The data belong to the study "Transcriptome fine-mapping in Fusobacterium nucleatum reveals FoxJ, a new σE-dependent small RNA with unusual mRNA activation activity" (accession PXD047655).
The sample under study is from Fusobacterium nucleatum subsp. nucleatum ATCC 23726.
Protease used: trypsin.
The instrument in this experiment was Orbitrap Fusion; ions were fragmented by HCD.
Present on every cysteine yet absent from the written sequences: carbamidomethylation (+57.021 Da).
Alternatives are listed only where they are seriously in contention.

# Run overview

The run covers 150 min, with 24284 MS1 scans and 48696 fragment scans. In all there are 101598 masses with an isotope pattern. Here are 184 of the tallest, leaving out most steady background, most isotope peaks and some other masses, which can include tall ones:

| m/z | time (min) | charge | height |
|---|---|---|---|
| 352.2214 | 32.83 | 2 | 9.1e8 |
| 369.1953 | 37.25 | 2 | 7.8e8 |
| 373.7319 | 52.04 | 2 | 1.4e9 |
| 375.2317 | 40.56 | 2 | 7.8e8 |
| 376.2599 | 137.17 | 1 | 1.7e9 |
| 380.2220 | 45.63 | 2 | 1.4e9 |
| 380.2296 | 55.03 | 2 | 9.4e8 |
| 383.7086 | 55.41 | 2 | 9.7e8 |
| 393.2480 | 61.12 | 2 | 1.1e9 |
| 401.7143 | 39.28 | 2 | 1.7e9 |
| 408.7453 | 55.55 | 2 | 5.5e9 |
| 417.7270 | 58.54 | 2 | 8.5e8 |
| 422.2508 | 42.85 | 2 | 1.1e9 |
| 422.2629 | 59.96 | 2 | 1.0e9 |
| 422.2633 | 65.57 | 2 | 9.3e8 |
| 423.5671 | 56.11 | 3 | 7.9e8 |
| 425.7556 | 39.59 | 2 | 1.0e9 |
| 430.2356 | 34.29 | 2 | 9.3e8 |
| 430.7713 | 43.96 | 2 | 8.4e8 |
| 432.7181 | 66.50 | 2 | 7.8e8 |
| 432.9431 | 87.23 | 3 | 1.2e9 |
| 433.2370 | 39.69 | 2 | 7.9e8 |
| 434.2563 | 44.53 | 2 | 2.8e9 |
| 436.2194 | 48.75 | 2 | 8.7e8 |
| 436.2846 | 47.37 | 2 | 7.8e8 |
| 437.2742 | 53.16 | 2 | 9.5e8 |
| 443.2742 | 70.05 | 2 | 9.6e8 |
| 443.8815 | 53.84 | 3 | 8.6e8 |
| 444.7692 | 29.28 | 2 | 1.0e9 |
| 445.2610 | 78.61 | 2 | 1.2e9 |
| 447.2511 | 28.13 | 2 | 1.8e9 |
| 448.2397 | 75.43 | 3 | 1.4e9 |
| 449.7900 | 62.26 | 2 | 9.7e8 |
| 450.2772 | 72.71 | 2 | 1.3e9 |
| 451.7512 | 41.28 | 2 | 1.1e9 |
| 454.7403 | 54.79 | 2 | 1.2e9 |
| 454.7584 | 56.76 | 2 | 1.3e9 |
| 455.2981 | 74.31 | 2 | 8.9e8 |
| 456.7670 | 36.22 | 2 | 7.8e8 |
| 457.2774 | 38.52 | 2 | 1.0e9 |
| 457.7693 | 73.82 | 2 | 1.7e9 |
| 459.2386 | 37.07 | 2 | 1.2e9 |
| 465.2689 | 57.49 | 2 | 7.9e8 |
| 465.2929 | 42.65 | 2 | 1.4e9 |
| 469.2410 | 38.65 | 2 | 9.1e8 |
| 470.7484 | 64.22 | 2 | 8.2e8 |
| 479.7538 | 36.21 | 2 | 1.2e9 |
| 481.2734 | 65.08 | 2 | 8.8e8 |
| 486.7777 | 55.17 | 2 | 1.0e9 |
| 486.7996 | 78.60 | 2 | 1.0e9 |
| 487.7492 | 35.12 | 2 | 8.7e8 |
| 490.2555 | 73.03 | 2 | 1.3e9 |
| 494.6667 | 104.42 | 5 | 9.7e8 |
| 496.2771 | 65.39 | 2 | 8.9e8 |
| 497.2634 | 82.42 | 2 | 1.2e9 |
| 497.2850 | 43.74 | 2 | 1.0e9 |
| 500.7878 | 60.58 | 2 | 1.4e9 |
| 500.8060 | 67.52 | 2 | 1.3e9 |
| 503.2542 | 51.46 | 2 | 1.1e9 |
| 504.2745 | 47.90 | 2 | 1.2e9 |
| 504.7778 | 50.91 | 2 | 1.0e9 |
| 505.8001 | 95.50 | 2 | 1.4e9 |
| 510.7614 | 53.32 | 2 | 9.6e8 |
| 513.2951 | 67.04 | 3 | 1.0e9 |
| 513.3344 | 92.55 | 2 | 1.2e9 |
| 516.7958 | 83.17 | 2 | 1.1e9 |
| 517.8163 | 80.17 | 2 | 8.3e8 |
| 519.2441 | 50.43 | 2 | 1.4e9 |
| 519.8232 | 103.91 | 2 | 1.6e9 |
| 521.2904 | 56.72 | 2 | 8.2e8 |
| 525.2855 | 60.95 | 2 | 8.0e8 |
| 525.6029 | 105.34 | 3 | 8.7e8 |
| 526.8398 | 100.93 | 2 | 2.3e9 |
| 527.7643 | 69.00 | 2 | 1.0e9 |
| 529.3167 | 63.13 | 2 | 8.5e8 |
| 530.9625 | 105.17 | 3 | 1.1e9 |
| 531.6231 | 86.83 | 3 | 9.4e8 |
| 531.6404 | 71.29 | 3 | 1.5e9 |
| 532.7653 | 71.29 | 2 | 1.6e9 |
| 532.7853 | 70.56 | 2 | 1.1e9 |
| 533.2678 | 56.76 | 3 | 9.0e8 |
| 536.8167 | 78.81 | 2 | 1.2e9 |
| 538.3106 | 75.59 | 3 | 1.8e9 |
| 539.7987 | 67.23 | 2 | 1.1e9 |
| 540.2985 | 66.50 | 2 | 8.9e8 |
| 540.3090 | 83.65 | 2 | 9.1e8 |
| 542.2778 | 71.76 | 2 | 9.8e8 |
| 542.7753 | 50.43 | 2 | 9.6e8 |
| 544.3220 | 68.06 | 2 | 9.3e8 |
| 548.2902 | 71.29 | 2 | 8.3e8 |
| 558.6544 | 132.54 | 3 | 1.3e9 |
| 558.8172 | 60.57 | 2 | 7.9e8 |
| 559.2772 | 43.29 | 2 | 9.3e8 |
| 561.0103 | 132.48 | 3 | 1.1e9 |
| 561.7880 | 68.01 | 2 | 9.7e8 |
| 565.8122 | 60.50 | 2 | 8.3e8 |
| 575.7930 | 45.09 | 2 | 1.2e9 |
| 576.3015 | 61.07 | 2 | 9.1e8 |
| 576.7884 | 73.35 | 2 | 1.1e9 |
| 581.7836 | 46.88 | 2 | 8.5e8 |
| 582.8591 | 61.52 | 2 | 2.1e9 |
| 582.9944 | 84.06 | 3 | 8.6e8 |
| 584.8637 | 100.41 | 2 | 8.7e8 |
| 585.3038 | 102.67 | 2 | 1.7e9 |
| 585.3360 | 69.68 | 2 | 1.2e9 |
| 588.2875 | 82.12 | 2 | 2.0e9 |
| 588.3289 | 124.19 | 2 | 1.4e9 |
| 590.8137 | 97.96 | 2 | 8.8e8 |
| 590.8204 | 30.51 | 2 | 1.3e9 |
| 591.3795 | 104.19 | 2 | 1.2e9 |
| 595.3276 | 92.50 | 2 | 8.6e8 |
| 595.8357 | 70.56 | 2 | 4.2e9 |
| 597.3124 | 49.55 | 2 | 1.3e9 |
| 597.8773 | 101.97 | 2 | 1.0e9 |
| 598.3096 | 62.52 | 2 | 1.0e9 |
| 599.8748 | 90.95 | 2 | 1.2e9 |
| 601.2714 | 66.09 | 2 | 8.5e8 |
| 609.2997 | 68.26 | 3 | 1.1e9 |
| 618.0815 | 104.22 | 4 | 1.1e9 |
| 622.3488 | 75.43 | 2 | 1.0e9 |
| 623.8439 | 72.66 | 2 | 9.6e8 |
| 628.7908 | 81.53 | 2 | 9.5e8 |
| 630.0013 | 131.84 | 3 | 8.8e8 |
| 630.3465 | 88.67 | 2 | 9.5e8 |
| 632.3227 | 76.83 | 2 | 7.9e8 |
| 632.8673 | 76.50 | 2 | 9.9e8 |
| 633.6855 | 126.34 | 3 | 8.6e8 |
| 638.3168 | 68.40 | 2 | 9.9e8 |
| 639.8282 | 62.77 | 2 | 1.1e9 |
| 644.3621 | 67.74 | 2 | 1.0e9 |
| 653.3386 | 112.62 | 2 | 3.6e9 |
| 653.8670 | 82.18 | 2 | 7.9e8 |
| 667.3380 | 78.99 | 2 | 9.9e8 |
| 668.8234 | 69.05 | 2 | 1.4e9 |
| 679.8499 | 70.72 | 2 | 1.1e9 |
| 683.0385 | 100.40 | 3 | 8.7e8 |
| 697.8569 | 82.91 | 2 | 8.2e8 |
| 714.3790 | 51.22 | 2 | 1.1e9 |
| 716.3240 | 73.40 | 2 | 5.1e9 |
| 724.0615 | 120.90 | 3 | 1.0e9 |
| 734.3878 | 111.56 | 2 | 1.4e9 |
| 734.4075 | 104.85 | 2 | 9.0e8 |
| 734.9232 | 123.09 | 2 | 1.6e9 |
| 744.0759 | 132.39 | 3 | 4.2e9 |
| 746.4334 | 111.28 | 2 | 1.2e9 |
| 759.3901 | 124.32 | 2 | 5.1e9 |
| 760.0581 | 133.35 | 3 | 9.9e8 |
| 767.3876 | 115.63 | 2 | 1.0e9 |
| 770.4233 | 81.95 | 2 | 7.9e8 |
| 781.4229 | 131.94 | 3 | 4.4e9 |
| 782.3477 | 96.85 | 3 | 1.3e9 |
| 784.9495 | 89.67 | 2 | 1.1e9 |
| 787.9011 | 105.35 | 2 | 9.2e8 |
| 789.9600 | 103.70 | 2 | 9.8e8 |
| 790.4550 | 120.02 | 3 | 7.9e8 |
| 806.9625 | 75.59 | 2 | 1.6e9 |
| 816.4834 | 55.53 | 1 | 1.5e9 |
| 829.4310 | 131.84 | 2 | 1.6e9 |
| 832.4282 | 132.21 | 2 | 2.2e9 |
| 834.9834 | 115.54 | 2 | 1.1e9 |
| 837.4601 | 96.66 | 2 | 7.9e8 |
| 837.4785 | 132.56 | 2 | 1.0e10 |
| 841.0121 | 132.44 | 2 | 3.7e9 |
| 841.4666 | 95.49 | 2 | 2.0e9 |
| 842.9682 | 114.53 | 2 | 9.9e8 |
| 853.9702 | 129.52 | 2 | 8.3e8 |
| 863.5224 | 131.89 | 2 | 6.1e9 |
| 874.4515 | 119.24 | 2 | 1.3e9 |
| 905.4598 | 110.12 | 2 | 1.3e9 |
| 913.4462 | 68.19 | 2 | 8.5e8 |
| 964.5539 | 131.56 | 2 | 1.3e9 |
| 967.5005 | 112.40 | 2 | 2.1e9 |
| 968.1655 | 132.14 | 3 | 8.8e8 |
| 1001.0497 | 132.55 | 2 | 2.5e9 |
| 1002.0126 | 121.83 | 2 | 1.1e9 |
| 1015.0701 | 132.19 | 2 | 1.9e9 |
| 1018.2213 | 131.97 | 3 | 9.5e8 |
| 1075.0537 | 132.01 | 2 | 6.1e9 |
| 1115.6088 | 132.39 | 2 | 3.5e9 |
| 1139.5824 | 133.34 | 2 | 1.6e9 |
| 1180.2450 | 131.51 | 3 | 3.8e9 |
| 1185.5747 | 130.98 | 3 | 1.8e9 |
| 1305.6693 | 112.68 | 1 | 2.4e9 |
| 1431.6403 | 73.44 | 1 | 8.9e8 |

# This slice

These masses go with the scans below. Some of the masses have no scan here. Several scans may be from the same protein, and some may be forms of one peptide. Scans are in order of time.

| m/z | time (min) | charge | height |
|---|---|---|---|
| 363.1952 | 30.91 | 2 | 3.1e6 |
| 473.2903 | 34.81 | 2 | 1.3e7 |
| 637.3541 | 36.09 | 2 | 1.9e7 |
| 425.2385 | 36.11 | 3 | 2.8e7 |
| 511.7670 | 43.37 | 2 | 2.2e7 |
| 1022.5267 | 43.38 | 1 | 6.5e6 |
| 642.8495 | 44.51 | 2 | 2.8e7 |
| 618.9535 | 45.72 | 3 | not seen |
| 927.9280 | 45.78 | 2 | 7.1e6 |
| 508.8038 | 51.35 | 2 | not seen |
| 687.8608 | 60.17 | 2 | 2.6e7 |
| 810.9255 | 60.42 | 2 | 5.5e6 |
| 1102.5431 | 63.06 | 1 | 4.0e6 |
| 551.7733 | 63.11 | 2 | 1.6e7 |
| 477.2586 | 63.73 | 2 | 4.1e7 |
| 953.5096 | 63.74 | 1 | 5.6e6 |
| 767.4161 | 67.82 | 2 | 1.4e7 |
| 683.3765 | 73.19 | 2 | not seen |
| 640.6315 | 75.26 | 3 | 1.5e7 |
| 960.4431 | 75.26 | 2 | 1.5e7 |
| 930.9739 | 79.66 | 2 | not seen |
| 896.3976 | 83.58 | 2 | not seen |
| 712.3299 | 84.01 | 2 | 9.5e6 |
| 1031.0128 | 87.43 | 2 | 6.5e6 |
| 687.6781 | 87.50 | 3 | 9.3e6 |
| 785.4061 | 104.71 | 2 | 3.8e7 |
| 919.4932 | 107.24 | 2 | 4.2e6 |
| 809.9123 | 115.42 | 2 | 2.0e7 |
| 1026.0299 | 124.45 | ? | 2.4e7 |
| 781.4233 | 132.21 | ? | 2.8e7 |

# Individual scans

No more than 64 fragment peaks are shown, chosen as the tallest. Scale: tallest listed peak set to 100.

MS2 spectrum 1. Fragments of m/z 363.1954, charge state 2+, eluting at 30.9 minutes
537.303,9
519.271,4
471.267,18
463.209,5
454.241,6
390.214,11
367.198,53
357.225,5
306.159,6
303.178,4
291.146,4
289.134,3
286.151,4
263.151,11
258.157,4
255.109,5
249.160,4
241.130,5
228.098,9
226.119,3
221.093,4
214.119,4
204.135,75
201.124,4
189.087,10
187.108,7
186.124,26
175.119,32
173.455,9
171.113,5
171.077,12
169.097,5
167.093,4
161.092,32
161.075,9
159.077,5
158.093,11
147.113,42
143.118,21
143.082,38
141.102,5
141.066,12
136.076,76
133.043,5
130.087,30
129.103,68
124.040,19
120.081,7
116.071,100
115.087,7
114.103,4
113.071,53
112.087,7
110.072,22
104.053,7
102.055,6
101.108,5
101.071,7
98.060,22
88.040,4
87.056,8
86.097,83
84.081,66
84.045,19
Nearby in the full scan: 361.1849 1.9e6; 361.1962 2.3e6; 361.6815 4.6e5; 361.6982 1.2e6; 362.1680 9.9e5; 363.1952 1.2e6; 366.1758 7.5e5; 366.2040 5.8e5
Marked peaks: 147.113 y1 | 204.135 y2 | 367.198 y3 | 537.303 y5 | 189.087 b2 | 129.103 y1-18 | 130.087 y1-17 | 186.124 y2-18 | 187.108 y2-17 | 171.077 b2-18 | 228.098 b3-18 | 161.092 a2 | 84.081 immonium K-17 | 86.097 immonium L/I | 101.108 immonium K | 136.076 immonium Y
Top hit: STGIYGK (prob. 0.95)
Protein: Autotransporter beta-domain protein (HMPREF0397_0488, D5RBA3)

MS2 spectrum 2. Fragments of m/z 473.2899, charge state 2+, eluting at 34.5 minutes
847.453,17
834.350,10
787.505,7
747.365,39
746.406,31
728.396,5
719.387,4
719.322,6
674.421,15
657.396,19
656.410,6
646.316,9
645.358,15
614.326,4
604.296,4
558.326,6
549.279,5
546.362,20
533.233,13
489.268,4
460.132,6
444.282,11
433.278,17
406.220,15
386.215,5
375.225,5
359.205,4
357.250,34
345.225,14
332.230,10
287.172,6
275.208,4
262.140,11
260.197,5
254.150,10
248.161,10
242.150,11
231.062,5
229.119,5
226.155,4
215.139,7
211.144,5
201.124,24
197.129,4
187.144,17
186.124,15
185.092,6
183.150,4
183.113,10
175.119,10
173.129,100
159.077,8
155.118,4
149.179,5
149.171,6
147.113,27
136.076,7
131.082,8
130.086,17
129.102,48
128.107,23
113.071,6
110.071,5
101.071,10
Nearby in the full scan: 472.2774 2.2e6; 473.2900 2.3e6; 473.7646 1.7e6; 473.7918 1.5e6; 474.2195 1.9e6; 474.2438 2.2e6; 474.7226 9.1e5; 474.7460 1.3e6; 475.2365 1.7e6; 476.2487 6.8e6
Marked peaks: 147.113 y1 | 275.208 y2 | 332.230 y3 | 433.278 y4 | 546.362 y5 | 674.421 y6 | 787.505 y7 | 159.077 b2 | 129.102 y1-18 | 130.086 y1-17 | 656.410 y6-18 | 657.396 y6-17 | 254.150 b3-18 | 131.082 a2 | 287.172 TGK internal | 101.071 immonium Q
Top hit: GTIQLTGKK (prob. 0.99)
Protein: Autotransporter beta-domain protein (HMPREF0397_0488, D5RBA3)

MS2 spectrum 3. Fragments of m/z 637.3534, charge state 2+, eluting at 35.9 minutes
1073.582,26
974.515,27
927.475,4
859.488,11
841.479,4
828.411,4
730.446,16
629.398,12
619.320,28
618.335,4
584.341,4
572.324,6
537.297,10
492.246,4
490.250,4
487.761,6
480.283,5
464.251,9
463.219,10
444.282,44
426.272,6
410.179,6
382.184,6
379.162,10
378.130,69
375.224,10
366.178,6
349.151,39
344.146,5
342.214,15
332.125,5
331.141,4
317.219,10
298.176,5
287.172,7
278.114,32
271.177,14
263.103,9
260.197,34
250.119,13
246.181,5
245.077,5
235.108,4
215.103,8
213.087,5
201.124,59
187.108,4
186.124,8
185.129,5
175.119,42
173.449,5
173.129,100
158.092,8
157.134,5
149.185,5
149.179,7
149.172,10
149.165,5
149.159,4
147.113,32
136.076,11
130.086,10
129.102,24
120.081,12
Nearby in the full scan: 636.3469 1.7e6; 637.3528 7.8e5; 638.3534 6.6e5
Marked peaks: 147.113 y1 | 246.181 y2 | 444.282 y4 | 629.398 y6 | 730.446 y7 | 859.488 y8 | 974.515 y9 | 487.761 y9^2 | 1073.582 y10 | 537.297 y10^2 | 201.124 b2 | 927.475 b9 | 129.102 y1-18 | 130.086 y1-17 | 426.272 y4-18 | 841.479 y8-18 | 173.129 a2 | 186.124 GK internal | 187.108 VD-28 internal | 215.103 VD internal | 245.077 DE internal | 287.172 TGK internal | 298.176 PTV internal | 344.146 VDE internal
Top hit: TVVDETGKPTVK (prob. 0.99)
Protein: Autotransporter beta-domain protein (HMPREF0397_0488, D5RBA3)

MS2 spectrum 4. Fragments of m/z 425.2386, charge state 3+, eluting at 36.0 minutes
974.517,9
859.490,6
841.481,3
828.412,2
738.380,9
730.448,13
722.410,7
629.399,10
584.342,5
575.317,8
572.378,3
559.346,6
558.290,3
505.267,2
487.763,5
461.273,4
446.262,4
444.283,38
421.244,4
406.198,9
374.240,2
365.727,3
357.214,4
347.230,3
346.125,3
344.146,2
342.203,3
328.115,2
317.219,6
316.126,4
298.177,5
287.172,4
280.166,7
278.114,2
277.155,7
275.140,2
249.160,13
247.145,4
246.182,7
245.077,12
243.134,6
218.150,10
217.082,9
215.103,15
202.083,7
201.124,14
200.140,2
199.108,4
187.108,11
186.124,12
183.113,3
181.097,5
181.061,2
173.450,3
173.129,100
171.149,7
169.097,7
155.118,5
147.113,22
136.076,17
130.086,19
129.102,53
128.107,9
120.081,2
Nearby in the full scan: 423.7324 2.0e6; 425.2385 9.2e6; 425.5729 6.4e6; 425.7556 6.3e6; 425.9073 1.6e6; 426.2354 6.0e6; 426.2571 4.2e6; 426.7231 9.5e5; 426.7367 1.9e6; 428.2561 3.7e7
The same neutral mass as scan 3, in a different charge state and at about the same time. Recurring here: that scan's y1, y2, y4, y6, y7, y8, y9 and y9^2.
Marked peaks: 147.113 y1 | 246.182 y2 | 347.230 y3 | 444.283 y4 | 572.378 y5 | 629.399 y6 | 730.448 y7 | 365.727 y7^2 | 859.490 y8 | 974.517 y9 | 487.763 y9^2 | 201.124 b2 | 129.102 y1-18 | 130.086 y1-17 | 357.214 y7-17^2 | 841.481 y8-18 | 421.244 y8-18^2 | 183.113 b2-18 | 173.129 a2 | 181.097 PT-18 internal | 186.124 GK internal | 187.108 VD-28 internal | 199.108 PT internal | 215.103 VD internal | 217.082 DE-28 internal | 245.077 DE internal | 280.166 PTV-18 internal | 287.172 TGK internal | 298.177 PTV internal | 328.115 DET-18 internal | 344.146 VDE internal | 346.125 DET internal
Top hit: TVVDETGKPTVK (prob. 0.99)
Protein: Autotransporter beta-domain protein (HMPREF0397_0488, D5RBA3)
Another precursor seems to contribute: KYLEVAK [z=2] - 218.150 y2 | 317.219 y3 | 446.262 y4 | 559.346 y5 | 722.410 y6

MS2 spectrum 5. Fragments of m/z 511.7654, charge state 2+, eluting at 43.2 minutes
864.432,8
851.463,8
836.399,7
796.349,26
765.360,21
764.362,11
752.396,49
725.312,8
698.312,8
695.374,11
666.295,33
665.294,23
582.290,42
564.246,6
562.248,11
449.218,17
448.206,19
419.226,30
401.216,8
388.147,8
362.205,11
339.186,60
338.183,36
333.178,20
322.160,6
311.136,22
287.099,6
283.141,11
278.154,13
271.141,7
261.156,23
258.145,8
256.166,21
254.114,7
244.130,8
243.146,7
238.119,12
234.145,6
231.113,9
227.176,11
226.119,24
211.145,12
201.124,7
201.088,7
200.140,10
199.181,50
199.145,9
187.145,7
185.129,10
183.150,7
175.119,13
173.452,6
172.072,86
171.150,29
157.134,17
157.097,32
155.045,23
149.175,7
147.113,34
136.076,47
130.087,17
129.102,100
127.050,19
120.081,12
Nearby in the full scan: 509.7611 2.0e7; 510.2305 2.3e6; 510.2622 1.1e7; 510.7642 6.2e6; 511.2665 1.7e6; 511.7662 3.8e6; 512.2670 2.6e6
Marked peaks: 147.113 y1 | 261.156 y2 | 362.205 y3 | 419.226 y4 | 582.290 y5 | 695.374 y6 | 752.396 y7 | 851.463 y8 | 172.072 b2 | 271.141 b3 | 129.102 y1-18 | 130.087 y1-17 | 244.130 y2-17 | 401.216 y4-18 | 339.186 y6-18^2 | 155.045 b2-17 | 254.114 b3-17 | 311.136 b4-17 | 243.146 a3 | 157.097 VG internal | 136.076 immonium Y
Top hit: GNVGLYGTNK (prob. 0.99)
Protein: Autotransporter beta-domain protein (HMPREF0397_0488, D5RBA3)

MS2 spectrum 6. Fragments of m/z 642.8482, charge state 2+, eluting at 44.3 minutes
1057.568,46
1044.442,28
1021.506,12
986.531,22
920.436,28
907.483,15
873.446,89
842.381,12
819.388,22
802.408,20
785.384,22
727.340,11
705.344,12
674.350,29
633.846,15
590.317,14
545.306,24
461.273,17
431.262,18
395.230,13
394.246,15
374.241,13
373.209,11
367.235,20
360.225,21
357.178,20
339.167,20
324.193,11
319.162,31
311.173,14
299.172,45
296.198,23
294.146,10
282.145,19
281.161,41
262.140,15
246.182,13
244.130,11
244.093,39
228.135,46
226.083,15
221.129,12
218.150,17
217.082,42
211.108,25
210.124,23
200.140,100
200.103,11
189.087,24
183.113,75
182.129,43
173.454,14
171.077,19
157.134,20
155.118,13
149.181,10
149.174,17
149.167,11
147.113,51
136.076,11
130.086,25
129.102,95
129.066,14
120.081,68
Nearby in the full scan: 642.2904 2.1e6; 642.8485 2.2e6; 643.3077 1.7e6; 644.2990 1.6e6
Marked peaks: 147.113 y1 | 246.182 y2 | 360.225 y3 | 431.262 y4 | 545.306 y5 | 674.350 y6 | 802.408 y7 | 873.446 y8 | 986.531 y9 | 1057.568 y10 | 228.135 b2 | 299.172 b3 | 129.102 y1-18 | 130.086 y1-17 | 785.384 y7-17 | 210.124 b2-18 | 211.108 b2-17 | 281.161 b3-18 | 282.145 b3-17 | 394.246 b4-18 | 395.230 b4-17 | 1021.506 b10-18 | 200.140 a2 | 633.846 prec-18^2 | 200.103 AQ internal | 226.083 EN-18 internal | 244.093 EN internal
Top hit: QVAIAQENANVK (prob. 0.99)
Protein: Autotransporter beta-domain protein (HMPREF0397_0488, D5RBA3)
Another precursor seems to contribute: TDFTNDESGVAK [z=2] - 217.082 b2 | 218.150 y2 | 374.241 y4 | 461.273 y5 | 590.317 y6 | 705.344 y7 | 819.388 y8 | 920.436 y9

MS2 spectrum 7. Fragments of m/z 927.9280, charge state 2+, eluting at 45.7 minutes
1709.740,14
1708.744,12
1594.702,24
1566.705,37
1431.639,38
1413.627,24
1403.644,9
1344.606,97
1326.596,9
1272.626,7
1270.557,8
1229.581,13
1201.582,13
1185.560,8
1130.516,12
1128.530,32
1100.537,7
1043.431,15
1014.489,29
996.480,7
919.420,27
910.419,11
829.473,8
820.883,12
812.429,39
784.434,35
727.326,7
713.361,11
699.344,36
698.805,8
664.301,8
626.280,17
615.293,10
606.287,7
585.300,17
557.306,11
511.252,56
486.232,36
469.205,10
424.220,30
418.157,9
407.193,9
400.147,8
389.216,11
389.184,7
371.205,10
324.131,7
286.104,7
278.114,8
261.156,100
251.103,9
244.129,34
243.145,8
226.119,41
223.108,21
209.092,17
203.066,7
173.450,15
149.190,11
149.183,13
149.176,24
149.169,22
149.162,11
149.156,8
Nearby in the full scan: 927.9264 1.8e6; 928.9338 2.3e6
Marked peaks: 261.156 y2 | 424.220 y3 | 511.252 y4 | 626.280 y5 | 727.326 y6 | 1043.431 y9 | 1270.557 y11 | 820.883 y14^2 | 371.205 b3 | 486.232 b4 | 585.300 b5 | 699.344 b6 | 812.429 b7 | 1014.489 b9 | 1128.530 b10 | 1229.581 b11 | 615.293 b11^2 | 1344.606 b12 | 1431.639 b13 | 1594.702 b14 | 1708.744 b15 | 243.145 y2-18 | 244.129 y2-17 | 407.193 y3-17 | 469.205 b4-17 | 996.480 b9-18 | 606.287 b11-18^2 | 1326.596 b12-18 | 1413.627 b13-18 | 557.306 a5 | 784.434 a7 | 1100.537 a10 | 1201.582 a11 | 1403.644 a13 | 1566.705 a14 | 919.420 prec-17^2 | 203.066 DS internal | 223.108 SY-28 internal | 251.103 SY internal | 278.114 YN internal | 418.157 DSNT internal | 1709.740 b15 M+1
Top hit: VDRDVNLDSNTDSYNK (prob. 0.99)
Protein: Autotransporter beta-domain protein (HMPREF0397_0488, D5RBA3)

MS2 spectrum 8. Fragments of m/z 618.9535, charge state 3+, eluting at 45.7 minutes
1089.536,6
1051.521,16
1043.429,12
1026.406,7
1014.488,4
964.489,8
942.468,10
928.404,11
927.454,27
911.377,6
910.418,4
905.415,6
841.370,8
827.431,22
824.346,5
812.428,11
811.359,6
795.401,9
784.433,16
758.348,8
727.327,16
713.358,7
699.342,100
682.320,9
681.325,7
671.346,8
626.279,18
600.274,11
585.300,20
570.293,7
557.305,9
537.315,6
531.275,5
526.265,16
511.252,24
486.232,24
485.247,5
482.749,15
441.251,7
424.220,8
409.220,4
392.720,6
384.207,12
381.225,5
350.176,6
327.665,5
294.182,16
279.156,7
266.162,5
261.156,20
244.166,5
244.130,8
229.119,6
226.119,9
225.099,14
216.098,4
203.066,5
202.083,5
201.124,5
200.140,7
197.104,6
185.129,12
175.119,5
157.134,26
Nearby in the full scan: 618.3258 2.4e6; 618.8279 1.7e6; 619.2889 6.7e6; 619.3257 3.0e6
The same neutral mass as scan 7, at another charge and at about the same time. The peaks in common include that scan's b7, b9, y2, y3, y4, y5, y6 and y9.
Marked peaks: 261.156 y2 | 424.220 y3 | 511.252 y4 | 626.279 y5 | 727.327 y6 | 841.370 y7 | 928.404 y8 | 1043.429 y9 | 486.232 b4 | 585.300 b5 | 699.342 b6 | 350.176 b6^2 | 812.428 b7 | 927.454 b8 | 1014.488 b9 | 244.130 y2-17 | 824.346 y7-17 | 911.377 y8-17 | 1026.406 y9-17 | 682.320 b6-17 | 795.401 b7-17 | 557.305 a5 | 671.346 a6 | 784.433 a7 | 201.124 LD-28 internal | 202.083 SN internal | 203.066 DS internal | 216.098 NT internal | 229.119 LD internal | 485.247 RDVN internal
Top hit: VDRDVNLDSNTDSYNK (prob. 0.99)
Protein: Autotransporter beta-domain protein (HMPREF0397_0488, D5RBA3)
Another precursor seems to contribute: ALSHKEEFFK [z=2] - 185.129 b2 | 294.182 y2 | 409.220 b4 | 441.251 y3 | 537.315 b5 | 570.293 y4 | 827.431 y6 | 942.468 b8 | 964.489 y7 | 1051.521 y8 | 1089.536 b9

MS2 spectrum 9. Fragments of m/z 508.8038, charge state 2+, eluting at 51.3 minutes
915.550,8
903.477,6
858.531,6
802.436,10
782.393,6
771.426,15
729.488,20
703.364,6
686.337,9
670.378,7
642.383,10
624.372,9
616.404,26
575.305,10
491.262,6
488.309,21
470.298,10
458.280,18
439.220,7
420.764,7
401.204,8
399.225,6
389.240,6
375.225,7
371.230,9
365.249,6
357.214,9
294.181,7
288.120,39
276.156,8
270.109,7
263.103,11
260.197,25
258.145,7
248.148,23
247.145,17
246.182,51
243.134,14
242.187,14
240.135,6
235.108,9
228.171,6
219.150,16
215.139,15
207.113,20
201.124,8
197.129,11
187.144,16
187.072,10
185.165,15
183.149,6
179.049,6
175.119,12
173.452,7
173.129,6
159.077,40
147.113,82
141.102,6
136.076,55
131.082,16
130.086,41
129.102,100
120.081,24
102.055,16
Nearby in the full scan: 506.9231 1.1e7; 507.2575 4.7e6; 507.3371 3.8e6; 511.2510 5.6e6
Marked peaks: 147.113 y1 | 246.182 y2 | 375.225 y3 | 488.309 y4 | 616.404 y5 | 729.488 y6 | 365.249 y6^2 | 858.531 y7 | 915.550 y8 | 458.280 y8^2 | 159.077 b2 | 288.120 b3 | 401.204 b4 | 642.383 b6 | 771.426 b7 | 129.102 y1-18 | 130.086 y1-17 | 228.171 y2-18 | 357.214 y3-18 | 470.298 y4-18 | 420.764 y7-18^2 | 270.109 b3-18 | 624.372 b6-18 | 131.082 a2 | 187.072 GE internal | 215.139 EI-28 internal | 242.187 IK internal | 243.134 EI internal | 371.230 EIK internal | 102.055 immonium E
Top hit: TGEIKLEVK (prob. 0.99)
Protein: Autotransporter beta-domain protein (HMPREF0397_0488, D5RBA3)

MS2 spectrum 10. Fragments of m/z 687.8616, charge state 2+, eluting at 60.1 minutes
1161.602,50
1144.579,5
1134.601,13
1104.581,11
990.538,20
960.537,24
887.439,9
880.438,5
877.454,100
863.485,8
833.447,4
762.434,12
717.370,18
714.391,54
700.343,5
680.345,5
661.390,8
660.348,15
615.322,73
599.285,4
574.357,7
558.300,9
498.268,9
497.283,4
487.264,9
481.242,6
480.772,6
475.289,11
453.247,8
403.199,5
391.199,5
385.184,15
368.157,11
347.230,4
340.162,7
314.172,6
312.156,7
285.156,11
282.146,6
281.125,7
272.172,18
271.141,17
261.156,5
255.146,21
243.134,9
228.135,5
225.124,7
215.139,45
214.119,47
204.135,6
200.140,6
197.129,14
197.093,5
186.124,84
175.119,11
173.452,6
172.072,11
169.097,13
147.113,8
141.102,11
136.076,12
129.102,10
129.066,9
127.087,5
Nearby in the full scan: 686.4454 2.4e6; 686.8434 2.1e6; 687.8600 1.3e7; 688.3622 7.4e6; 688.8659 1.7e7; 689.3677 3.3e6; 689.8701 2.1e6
Marked peaks: 175.119 y1 | 272.172 y2 | 487.264 y4 | 558.300 y5 | 615.322 y6 | 714.391 y7 | 877.454 y8 | 990.538 y9 | 1104.581 y10 | 1161.602 y11 | 214.119 b2 | 271.141 b3 | 385.184 b4 | 498.268 b5 | 255.146 y2-17 | 1144.579 y11-17 | 197.093 b2-17 | 368.157 b4-17 | 481.242 b5-17 | 186.124 a2 | 129.066 GA internal | 172.072 GN internal | 200.140 NI-28 internal | 228.135 NI internal | 285.156 GNI internal | 391.199 NIY internal | 136.076 immonium Y
Top hit: NVGNIYVGASQPR (prob. 0.99)
Protein: Autotransporter beta-domain protein (HMPREF0397_0488, D5RBA3)

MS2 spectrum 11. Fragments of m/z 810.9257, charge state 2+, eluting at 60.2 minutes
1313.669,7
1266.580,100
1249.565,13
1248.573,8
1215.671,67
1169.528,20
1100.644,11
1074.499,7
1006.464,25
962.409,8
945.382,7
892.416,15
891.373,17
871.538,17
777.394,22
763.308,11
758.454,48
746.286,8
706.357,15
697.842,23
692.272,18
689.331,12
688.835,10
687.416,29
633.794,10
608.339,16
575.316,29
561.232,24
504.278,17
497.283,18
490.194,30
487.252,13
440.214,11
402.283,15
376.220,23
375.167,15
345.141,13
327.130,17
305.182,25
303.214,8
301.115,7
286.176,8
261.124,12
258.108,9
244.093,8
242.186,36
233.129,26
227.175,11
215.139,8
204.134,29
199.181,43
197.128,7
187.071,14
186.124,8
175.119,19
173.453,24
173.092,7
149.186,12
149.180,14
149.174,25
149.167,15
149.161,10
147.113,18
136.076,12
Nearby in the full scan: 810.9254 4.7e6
Marked peaks: 147.113 y1 | 204.134 y2 | 305.182 y3 | 376.220 y4 | 504.278 y5 | 575.316 y6 | 706.357 y7 | 777.394 y8 | 892.416 y9 | 1006.464 y10 | 1169.528 y11 | 1266.580 y12 | 633.794 y12^2 | 697.842 y13^2 | 227.175 b2 | 186.124 y2-18 | 487.252 y5-17 | 689.331 y7-17 | 1248.573 y12-18 | 1249.565 y12-17 | 688.835 y13-18^2 | 199.181 a2 | 173.092 AT internal | 187.071 DA internal | 233.129 PY-28 internal | 242.186 LK internal | 261.124 PY internal | 301.115 NDA internal | 375.167 PYN internal | 490.194 PYND internal | 561.232 PYNDA internal | 692.272 PYNDAM internal | 136.076 immonium Y
Top hit: ILKPYNDAMAQATGK (prob. 0.99)
Protein: Autotransporter beta-domain protein (HMPREF0397_0488, D5RBA3)

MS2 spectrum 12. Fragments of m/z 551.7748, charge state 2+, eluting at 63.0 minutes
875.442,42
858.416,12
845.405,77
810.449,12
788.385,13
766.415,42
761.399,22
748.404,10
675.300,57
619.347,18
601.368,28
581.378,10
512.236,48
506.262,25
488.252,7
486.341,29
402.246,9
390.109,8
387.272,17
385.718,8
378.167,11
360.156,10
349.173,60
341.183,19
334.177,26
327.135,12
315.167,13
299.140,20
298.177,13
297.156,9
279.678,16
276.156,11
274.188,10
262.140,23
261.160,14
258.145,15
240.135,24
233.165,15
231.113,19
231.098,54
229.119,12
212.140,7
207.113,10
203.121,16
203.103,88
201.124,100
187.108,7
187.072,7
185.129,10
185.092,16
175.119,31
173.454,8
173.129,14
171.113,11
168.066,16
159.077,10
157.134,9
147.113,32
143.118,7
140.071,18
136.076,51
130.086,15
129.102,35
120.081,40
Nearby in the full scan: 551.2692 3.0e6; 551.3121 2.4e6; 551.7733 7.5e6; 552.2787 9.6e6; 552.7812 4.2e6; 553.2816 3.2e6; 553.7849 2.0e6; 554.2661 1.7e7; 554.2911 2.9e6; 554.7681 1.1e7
Marked peaks: 147.113 y1 | 262.140 y2 | 349.173 y3 | 512.236 y4 | 675.300 y5 | 788.385 y6 | 845.405 y7 | 258.145 b3 | 315.167 b4 | 129.102 y1-18 | 130.086 y1-17 | 240.135 b3-18 | 297.156 b4-18 | 334.177 GIY internal | 136.076 immonium Y
Top hit: GSIGIYYSDK (prob. 0.99)
Protein: Autotransporter beta-domain protein (HMPREF0397_0488, D5RBA3)
Another precursor seems to contribute: DINCDVIVR [z=2] - 175.119 y1 | 229.119 b2 | 274.188 y2 | 387.272 y3 | 486.341 y4 | 601.368 y5 | 761.399 y6 | 875.442 y7

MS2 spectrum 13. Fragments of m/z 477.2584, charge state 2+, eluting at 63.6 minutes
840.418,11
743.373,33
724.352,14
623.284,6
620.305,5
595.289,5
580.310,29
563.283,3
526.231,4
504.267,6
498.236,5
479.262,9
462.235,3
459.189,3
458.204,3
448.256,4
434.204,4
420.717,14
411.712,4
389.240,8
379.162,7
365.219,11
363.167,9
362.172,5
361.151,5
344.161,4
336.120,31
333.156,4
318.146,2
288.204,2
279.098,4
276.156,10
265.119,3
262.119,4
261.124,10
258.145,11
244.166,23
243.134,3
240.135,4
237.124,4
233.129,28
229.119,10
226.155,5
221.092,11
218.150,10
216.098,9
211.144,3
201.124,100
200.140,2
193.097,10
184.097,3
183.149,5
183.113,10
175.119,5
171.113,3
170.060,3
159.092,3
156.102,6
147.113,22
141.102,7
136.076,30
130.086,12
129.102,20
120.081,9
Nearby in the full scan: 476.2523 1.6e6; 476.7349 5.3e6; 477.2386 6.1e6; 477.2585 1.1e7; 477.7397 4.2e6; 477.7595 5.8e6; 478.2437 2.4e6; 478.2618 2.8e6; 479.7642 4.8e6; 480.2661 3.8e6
Marked peaks: 147.113 y1 | 218.150 y2 | 365.219 y3 | 479.262 y4 | 240.135 y4^2 | 580.310 y5 | 743.373 y6 | 840.418 y7 | 420.717 y7^2 | 211.144 b2 | 129.102 y1-18 | 130.086 y1-17 | 200.140 y2-18 | 201.124 y2-17 | 462.235 y4-17 | 563.283 y5-17 | 411.712 y7-18^2 | 183.149 a2 | 216.098 TN internal | 233.129 PY-28 internal | 237.124 YT-28 internal | 261.124 PY internal | 262.119 NF internal | 265.119 YT internal | 333.156 NFA internal | 344.161 PYT-18 internal | 361.151 YTN-18 internal | 362.172 PYT internal | 363.167 TNF internal | 379.162 YTN internal | 434.204 TNFA internal | 526.231 YTNF internal | 623.284 PYTNF internal | 120.081 immonium F | 136.076 immonium Y
Top hit: IPYTNFAK (prob. 0.99)
Protein: Autotransporter beta-domain protein (HMPREF0397_0488, D5RBA3)

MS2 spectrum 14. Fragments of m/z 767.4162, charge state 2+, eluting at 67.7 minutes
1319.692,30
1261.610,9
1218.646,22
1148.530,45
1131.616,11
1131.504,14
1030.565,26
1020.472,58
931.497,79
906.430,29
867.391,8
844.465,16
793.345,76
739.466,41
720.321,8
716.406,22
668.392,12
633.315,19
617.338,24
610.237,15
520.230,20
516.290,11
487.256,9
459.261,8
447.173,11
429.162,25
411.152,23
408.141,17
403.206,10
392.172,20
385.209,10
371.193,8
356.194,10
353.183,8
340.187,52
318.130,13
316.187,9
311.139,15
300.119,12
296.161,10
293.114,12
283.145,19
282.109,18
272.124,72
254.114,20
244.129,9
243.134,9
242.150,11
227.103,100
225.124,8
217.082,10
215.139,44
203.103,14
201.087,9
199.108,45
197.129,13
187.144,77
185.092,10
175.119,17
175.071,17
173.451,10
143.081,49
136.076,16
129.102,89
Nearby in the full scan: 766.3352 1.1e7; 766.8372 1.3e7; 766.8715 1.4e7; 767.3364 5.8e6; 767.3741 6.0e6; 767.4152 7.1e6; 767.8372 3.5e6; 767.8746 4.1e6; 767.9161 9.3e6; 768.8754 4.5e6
Marked peaks: 175.119 y1 | 403.206 y3 | 516.290 y4 | 617.338 y5 | 716.406 y6 | 844.465 y7 | 931.497 y8 | 1030.565 y9 | 1218.646 y11 | 1319.692 y12 | 215.139 b2 | 316.187 b3 | 197.129 b2-18 | 385.209 b4-18 | 187.144 a2
Top hit: TITSTVSQVTLNNR (prob. 0.99)
Protein: Autotransporter beta-domain protein (HMPREF0397_0488, D5RBA3)
Another precursor seems to contribute: AAEIQNICLQCGR [z=2] - 143.081 b2 | 272.124 b3 | 392.172 y3 | 520.230 y4 | 633.315 y5 | 793.345 y6 | 906.430 y7 | 1020.472 y8 | 1148.530 y9 | 1261.610 y10

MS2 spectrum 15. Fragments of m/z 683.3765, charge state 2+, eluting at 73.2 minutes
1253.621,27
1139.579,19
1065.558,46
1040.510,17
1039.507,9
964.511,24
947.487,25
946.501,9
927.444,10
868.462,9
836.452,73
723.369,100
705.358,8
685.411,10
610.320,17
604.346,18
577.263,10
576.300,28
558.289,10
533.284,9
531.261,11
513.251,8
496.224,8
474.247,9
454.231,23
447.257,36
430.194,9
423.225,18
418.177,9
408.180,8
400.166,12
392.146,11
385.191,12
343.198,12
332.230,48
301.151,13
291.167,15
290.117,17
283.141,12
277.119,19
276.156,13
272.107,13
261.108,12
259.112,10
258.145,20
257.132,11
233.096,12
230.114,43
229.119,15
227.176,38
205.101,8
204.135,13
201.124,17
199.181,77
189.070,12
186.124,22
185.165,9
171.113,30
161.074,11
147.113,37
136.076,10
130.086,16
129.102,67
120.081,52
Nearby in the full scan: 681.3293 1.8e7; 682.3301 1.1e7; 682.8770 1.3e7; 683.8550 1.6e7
Marked peaks: 147.113 y1 | 204.135 y2 | 291.167 y3 | 454.231 y4 | 610.320 y6 | 1039.507 y11 | 227.176 b2 | 129.102 y1-18 | 130.086 y1-17 | 186.124 y2-18 | 199.181 a2 | 136.076 immonium Y | 1040.510 y11 M+1
Top hit: IIVGDSGIGVYSGK picked at isotope +1 (prob. 0.99)
Protein: Autotransporter beta-domain protein (HMPREF0397_0488, D5RBA3)

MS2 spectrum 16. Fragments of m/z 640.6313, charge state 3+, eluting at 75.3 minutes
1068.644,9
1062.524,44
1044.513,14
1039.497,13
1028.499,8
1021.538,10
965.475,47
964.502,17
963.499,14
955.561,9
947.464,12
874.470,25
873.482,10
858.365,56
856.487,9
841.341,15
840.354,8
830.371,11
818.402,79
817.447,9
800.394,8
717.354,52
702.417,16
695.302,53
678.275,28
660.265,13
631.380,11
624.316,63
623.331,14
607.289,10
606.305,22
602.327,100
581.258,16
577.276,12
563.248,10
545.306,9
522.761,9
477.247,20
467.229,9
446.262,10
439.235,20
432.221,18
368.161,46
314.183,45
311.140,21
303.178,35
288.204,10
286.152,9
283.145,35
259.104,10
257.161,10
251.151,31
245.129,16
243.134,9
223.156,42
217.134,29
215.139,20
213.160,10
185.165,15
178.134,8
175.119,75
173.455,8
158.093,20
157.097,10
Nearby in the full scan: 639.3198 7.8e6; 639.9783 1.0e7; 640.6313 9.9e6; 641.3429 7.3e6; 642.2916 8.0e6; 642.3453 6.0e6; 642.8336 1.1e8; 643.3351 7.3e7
Marked peaks: 175.119 y1 | 303.178 y2 | 432.221 y3 | 545.306 y4 | 602.327 y5 | 717.354 y6 | 818.402 y7 | 965.475 y8 | 1062.524 y9 | 581.258 b5 | 695.302 b6 | 858.365 b7 | 158.093 y1-17 | 286.152 y2-17 | 800.394 y7-18 | 947.464 y8-18 | 1044.513 y9-18 | 522.761 y9-18^2 | 563.248 b5-18 | 678.275 b6-17 | 840.354 b7-18 | 841.341 b7-17 | 830.371 a7 | 215.139 LE-28 internal | 217.134 PF-28 internal | 243.134 LE internal | 245.129 PF internal
Top hit: KSDSYNYPFTDGLEQR (prob. 0.99)
Protein: Autotransporter beta-domain protein (HMPREF0397_0488, D5RBA3)

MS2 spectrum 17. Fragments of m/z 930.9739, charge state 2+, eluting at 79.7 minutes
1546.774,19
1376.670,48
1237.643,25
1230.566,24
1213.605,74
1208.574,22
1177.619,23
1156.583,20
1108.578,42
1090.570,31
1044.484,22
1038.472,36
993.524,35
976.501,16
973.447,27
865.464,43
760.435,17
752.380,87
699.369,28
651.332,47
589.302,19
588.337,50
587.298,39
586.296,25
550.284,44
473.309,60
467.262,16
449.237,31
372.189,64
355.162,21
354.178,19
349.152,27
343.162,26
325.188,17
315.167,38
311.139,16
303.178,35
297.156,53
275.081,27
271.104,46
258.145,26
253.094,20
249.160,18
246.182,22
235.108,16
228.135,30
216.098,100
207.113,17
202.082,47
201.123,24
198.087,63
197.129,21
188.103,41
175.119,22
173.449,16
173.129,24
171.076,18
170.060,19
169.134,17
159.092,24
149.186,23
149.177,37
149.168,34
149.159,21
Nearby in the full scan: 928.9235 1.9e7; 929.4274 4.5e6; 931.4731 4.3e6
Marked peaks: 449.237 y4 | 550.284 y5 | 651.332 y6 | 752.380 y7 | 865.464 y8 | 993.524 y9 | 1156.583 y10 | 1213.605 y11 | 1376.670 y12 | 1546.774 y14 | 216.098 b2 | 315.167 b3 | 372.189 b4 | 976.501 y9-17 | 198.087 b2-18 | 297.156 b3-18 | 354.178 b4-18 | 355.162 b4-17 | 467.262 b5-18 | 188.103 a2 | 173.129 TV-28 internal | 201.123 TV internal | 258.145 TVG internal | 349.152 GYQ internal
Top hit: NTVGLYGYQITTTNTSK (prob. 0.99)
Protein: Autotransporter beta-domain protein (HMPREF0397_0488, D5RBA3)

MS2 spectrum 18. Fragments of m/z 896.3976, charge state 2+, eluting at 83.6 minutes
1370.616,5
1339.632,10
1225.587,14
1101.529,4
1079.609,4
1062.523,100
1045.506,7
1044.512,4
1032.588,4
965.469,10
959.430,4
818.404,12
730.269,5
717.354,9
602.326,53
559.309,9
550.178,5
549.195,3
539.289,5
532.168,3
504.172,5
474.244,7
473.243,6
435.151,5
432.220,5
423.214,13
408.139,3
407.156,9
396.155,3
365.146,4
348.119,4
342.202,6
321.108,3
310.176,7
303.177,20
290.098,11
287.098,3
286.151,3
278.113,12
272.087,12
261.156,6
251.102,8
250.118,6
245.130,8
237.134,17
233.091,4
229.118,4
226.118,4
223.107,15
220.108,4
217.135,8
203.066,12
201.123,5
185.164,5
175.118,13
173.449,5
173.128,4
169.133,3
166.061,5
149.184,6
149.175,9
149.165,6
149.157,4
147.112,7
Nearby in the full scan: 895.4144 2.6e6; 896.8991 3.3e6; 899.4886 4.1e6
Against scan 16, this peptide measures about 128.09 Da lighter. Shared peaks include scan 16's y1, y2, y3, y5, y6, y7, y8 and y9. Moved by the same mass: that scan's b7 to 730.269 (b6 here).
Marked peaks: 175.118 y1 | 303.177 y2 | 432.220 y3 | 602.326 y5 | 717.354 y6 | 818.404 y7 | 965.469 y8 | 1062.523 y9 | 1225.587 y10 | 1339.632 y11 | 203.066 b2 | 290.098 b3 | 730.269 b6 | 286.151 y2-17 | 1044.512 y9-18 | 1045.506 y9-17 | 272.087 b3-18 | 435.151 b4-18 | 549.195 b5-18 | 550.178 b5-17 | 217.135 PF-28 internal | 223.107 SY-28 internal | 233.091 SY-18 internal | 245.130 PF internal | 250.118 YN-28 internal | 251.102 SY internal | 278.113 YN internal | 365.146 SYN internal
Top hit: SDSYNYPFTDGLEQR (prob. 0.99)
Protein: Autotransporter beta-domain protein (HMPREF0397_0488, D5RBA3)

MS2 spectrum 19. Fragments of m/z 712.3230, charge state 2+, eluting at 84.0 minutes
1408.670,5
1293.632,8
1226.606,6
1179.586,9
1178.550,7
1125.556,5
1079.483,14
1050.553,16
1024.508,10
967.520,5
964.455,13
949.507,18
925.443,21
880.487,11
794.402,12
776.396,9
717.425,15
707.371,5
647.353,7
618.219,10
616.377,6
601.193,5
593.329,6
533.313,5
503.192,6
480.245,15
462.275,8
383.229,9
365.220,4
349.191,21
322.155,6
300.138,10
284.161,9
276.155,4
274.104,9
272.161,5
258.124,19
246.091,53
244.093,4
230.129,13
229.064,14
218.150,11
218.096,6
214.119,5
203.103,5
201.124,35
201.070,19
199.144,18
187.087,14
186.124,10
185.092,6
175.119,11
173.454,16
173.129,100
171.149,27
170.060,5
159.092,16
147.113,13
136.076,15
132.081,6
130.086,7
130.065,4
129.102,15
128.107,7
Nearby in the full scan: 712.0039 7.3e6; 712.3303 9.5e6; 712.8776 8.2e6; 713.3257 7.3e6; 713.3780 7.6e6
Marked peaks: 147.113 y1 | 218.150 y2 | 349.191 y3 | 462.275 y4 | 533.313 y5 | 647.353 y6 | 776.396 y7 | 964.455 y9 | 1079.483 y10 | 1178.550 y11 | 246.091 b2 | 129.102 y1-18 | 130.086 y1-17 | 201.124 y2-17 | 229.064 b2-17 | 218.096 a2
Top hit: MNVDGMENAIMAK (prob. 0.99)
Protein: Autotransporter beta-domain protein (HMPREF0397_0488, D5RBA3)
Another precursor seems to contribute: VVTTVMSNIGFEK [z=2] - 199.144 b2 | 276.155 y2 | 480.245 y4 | 593.329 y5 | 707.371 y6 | 794.402 y7 | 925.443 y8 | 1024.508 y9 | 1125.556 y10 | 1226.606 y11

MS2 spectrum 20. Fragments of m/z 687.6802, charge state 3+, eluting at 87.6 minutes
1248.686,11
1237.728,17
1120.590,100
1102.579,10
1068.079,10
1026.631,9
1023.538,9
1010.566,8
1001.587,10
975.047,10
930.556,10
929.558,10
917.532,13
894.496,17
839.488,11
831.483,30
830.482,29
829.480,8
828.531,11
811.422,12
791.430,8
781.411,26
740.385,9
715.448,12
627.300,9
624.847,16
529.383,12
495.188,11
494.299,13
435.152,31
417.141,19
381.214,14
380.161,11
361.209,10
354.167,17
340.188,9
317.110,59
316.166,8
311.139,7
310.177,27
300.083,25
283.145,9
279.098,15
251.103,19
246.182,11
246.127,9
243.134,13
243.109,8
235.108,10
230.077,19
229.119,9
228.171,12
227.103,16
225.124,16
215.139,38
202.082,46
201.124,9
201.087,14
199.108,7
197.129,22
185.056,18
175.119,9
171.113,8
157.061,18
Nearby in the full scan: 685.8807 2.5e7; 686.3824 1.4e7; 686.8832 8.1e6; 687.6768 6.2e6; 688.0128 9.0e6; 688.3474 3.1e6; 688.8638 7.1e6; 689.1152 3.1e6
Marked peaks: 310.177 y2 | 381.214 y3 | 494.299 y4 | 781.411 y7 | 894.496 y8 | 1023.538 y9 | 1120.590 y10 | 1248.686 y11 | 624.847 y11^2 | 791.430 y14^2 | 202.082 b2 | 317.110 b3 | 1102.579 y10-18 | 185.056 b2-17 | 300.083 b3-17 | 340.188 PEI internal | 627.300 PEIGTE internal
Top hit: SNDYFSVKPEIGTELAYK (prob. 0.99)
Protein: Autotransporter beta-domain protein (HMPREF0397_0488, D5RBA3)

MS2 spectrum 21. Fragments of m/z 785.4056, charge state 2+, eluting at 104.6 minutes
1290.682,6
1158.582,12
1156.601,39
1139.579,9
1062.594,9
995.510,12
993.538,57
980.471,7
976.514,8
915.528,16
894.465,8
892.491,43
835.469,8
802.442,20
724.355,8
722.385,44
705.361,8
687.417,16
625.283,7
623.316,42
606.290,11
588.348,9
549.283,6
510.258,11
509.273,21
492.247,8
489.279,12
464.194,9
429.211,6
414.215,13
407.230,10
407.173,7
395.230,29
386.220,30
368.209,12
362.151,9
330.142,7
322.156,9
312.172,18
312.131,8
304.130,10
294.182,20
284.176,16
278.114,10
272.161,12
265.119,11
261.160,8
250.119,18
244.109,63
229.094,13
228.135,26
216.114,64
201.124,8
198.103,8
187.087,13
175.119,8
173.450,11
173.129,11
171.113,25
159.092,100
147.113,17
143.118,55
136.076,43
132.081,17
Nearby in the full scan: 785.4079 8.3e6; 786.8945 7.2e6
Marked peaks: 147.113 y1 | 294.182 y2 | 395.230 y3 | 509.273 y4 | 623.316 y5 | 722.385 y6 | 835.469 y7 | 892.491 y8 | 993.538 y9 | 1156.601 y10 | 171.113 b2 | 228.135 b3 | 414.215 b4 | 492.247 y4-17 | 606.290 y5-17 | 705.361 y6-17 | 976.514 y9-17 | 1139.579 y10-17 | 143.118 a2 | 386.220 a4 | 216.114 GW-28 internal | 229.094 NN internal | 244.109 GW internal | 265.119 YT internal | 272.161 TGI internal | 312.131 NNT-18 internal | 330.142 NNT internal | 407.173 GWY internal | 429.211 VNNT internal | 136.076 immonium Y | 159.092 immonium W
Top hit: GIGWYTGIVNNTFK (prob. 0.99)
Protein: Autotransporter beta-domain protein (HMPREF0397_0488, D5RBA3)
Another precursor seems to contribute: NYNNFLDVVSLNR [z=2] - 175.119 y1 | 278.114 b2 | 489.279 y4 | 588.348 y5 | 687.417 y6 | 802.442 y7 | 915.528 y8 | 1062.594 y9 | 1290.682 y11

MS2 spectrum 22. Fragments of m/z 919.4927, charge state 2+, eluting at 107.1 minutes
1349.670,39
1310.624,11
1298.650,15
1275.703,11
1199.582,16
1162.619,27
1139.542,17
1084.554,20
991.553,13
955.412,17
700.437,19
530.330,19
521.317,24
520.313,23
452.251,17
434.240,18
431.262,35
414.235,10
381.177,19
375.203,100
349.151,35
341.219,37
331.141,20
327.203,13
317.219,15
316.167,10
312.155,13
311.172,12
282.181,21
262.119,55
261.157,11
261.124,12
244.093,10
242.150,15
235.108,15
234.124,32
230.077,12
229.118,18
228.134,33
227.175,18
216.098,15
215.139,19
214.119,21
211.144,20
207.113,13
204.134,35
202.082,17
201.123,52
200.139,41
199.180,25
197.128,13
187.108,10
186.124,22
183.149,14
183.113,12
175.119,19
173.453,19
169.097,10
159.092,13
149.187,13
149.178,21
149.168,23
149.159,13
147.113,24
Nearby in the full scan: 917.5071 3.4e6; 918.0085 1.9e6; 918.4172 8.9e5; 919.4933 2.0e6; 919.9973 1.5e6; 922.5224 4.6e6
Marked peaks: 147.113 y1 | 204.134 y2 | 317.219 y3 | 431.262 y4 | 530.330 y5 | 700.437 y7 | 991.553 y10 | 1162.619 y12 | 1275.703 y13 | 235.108 b2 | 349.151 b3 | 186.124 y2-18 | 187.108 y2-17 | 414.235 y4-17 | 331.141 b3-18 | 207.113 a2 | 327.203 LVN internal
Top hit: FSNITLGNGSFGLVNIGK (prob. 0.99)
Protein: Autotransporter beta-domain protein (HMPREF0397_0488, D5RBA3)

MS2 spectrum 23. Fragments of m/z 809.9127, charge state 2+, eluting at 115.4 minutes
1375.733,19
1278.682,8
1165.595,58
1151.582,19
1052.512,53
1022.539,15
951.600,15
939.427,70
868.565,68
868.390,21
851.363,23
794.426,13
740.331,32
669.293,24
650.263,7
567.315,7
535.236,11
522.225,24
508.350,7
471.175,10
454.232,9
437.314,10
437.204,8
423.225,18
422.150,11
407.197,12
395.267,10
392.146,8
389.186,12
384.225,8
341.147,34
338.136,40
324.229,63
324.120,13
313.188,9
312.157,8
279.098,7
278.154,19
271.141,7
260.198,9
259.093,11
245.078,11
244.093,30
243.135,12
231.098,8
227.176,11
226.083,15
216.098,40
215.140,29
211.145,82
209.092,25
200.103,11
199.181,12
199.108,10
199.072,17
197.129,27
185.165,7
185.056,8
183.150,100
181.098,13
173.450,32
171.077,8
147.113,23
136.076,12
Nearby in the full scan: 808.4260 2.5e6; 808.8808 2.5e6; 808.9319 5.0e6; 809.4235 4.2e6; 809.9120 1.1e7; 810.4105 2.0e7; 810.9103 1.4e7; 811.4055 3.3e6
Marked peaks: 147.113 y1 | 278.154 y2 | 407.197 y3 | 522.225 y4 | 669.293 y5 | 740.331 y6 | 868.390 y7 | 939.427 y8 | 1052.512 y9 | 1165.595 y10 | 1278.682 y11 | 1375.733 y12 | 244.093 b2 | 341.147 b3 | 454.232 b4 | 567.315 b5 | 389.186 y3-18 | 851.363 y7-17 | 226.083 b2-18 | 324.120 b3-17 | 437.204 b4-17 | 216.098 a2 | 183.150 PI-28 internal | 199.181 IL-28 internal | 200.103 AQ internal | 211.145 PI internal | 227.176 IL internal | 245.078 DE internal | 271.141 AQA internal | 313.188 LAQ internal | 324.229 PIL internal | 384.225 LAQA internal | 392.146 FDE internal | 437.314 PILL internal | 508.350 PILLA internal
Top hit: NEPILLAQAFDEMK (prob. 0.99)
Protein: Autotransporter beta-domain protein (HMPREF0397_0488, D5RBA3)

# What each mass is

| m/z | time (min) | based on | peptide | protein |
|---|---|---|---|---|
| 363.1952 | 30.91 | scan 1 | STGIYGK | Autotransporter beta-domain protein (D5RBA3) |
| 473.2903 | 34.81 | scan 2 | GTIQLTGKK | Autotransporter beta-domain protein (D5RBA3) |
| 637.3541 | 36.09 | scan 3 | TVVDETGKPTVK | Autotransporter beta-domain protein (D5RBA3) |
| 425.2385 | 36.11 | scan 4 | TVVDETGKPTVK | Autotransporter beta-domain protein (D5RBA3) |
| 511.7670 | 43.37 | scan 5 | GNVGLYGTNK | Autotransporter beta-domain protein (D5RBA3) |
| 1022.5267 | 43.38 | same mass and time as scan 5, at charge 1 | GNVGLYGTNK | Autotransporter beta-domain protein (D5RBA3) |
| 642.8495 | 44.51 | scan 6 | QVAIAQENANVK | Autotransporter beta-domain protein (D5RBA3) |
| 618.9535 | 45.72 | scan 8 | VDRDVNLDSNTDSYNK | Autotransporter beta-domain protein (D5RBA3) |
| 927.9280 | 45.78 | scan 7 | VDRDVNLDSNTDSYNK | Autotransporter beta-domain protein (D5RBA3) |
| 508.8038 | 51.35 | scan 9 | TGEIKLEVK | Autotransporter beta-domain protein (D5RBA3) |
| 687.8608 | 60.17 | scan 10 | NVGNIYVGASQPR | Autotransporter beta-domain protein (D5RBA3) |
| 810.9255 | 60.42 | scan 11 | ILKPYNDAMAQATGK | Autotransporter beta-domain protein (D5RBA3) |
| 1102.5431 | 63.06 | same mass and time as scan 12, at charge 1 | GSIGIYYSDK | Autotransporter beta-domain protein (D5RBA3) |
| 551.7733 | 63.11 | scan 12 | GSIGIYYSDK | Autotransporter beta-domain protein (D5RBA3) |
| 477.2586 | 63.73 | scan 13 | IPYTNFAK | Autotransporter beta-domain protein (D5RBA3) |
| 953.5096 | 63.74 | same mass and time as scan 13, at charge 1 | IPYTNFAK | Autotransporter beta-domain protein (D5RBA3) |
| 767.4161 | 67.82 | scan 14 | TITSTVSQVTLNNR | Autotransporter beta-domain protein (D5RBA3) |
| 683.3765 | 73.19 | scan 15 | IIVGDSGIGVYSGK picked at isotope +1 | Autotransporter beta-domain protein (D5RBA3) |
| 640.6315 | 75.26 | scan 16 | KSDSYNYPFTDGLEQR | Autotransporter beta-domain protein (D5RBA3) |
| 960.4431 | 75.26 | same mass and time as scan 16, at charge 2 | KSDSYNYPFTDGLEQR | Autotransporter beta-domain protein (D5RBA3) |
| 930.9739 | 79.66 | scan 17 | NTVGLYGYQITTTNTSK | Autotransporter beta-domain protein (D5RBA3) |
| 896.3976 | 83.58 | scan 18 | SDSYNYPFTDGLEQR | Autotransporter beta-domain protein (D5RBA3) |
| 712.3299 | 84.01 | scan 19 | MNVDGMENAIMAK | Autotransporter beta-domain protein (D5RBA3) |
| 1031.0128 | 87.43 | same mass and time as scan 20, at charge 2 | SNDYFSVKPEIGTELAYK | Autotransporter beta-domain protein (D5RBA3) |
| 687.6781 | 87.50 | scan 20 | SNDYFSVKPEIGTELAYK | Autotransporter beta-domain protein (D5RBA3) |
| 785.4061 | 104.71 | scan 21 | GIGWYTGIVNNTFK | Autotransporter beta-domain protein (D5RBA3) |
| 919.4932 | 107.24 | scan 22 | FSNITLGNGSFGLVNIGK | Autotransporter beta-domain protein (D5RBA3) |
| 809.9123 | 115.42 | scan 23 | NEPILLAQAFDEMK | Autotransporter beta-domain protein (D5RBA3) |
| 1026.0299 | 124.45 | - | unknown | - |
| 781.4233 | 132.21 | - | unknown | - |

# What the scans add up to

- Scans 1, 2, 3, 4, 5, 6, 7, 8, 9, 10, 11, 12, 13, 14, 15, 16, 17, 18, 19, 20, 21, 22 and 23: 21 peptides of Autotransporter beta-domain protein (HMPREF0397_0488, D5RBA3). These scans cover residues 1011-1026, 1047-1058, 1069-1084, 1131-1140, 1258-1288, 1321-1338, 1341-1354, 1402-1411, 1417-1429, 1585-1596, 1705-1719, 1736-1772, 1795-1808, 1887-1900 and 2005-2031 of its 2122 residues.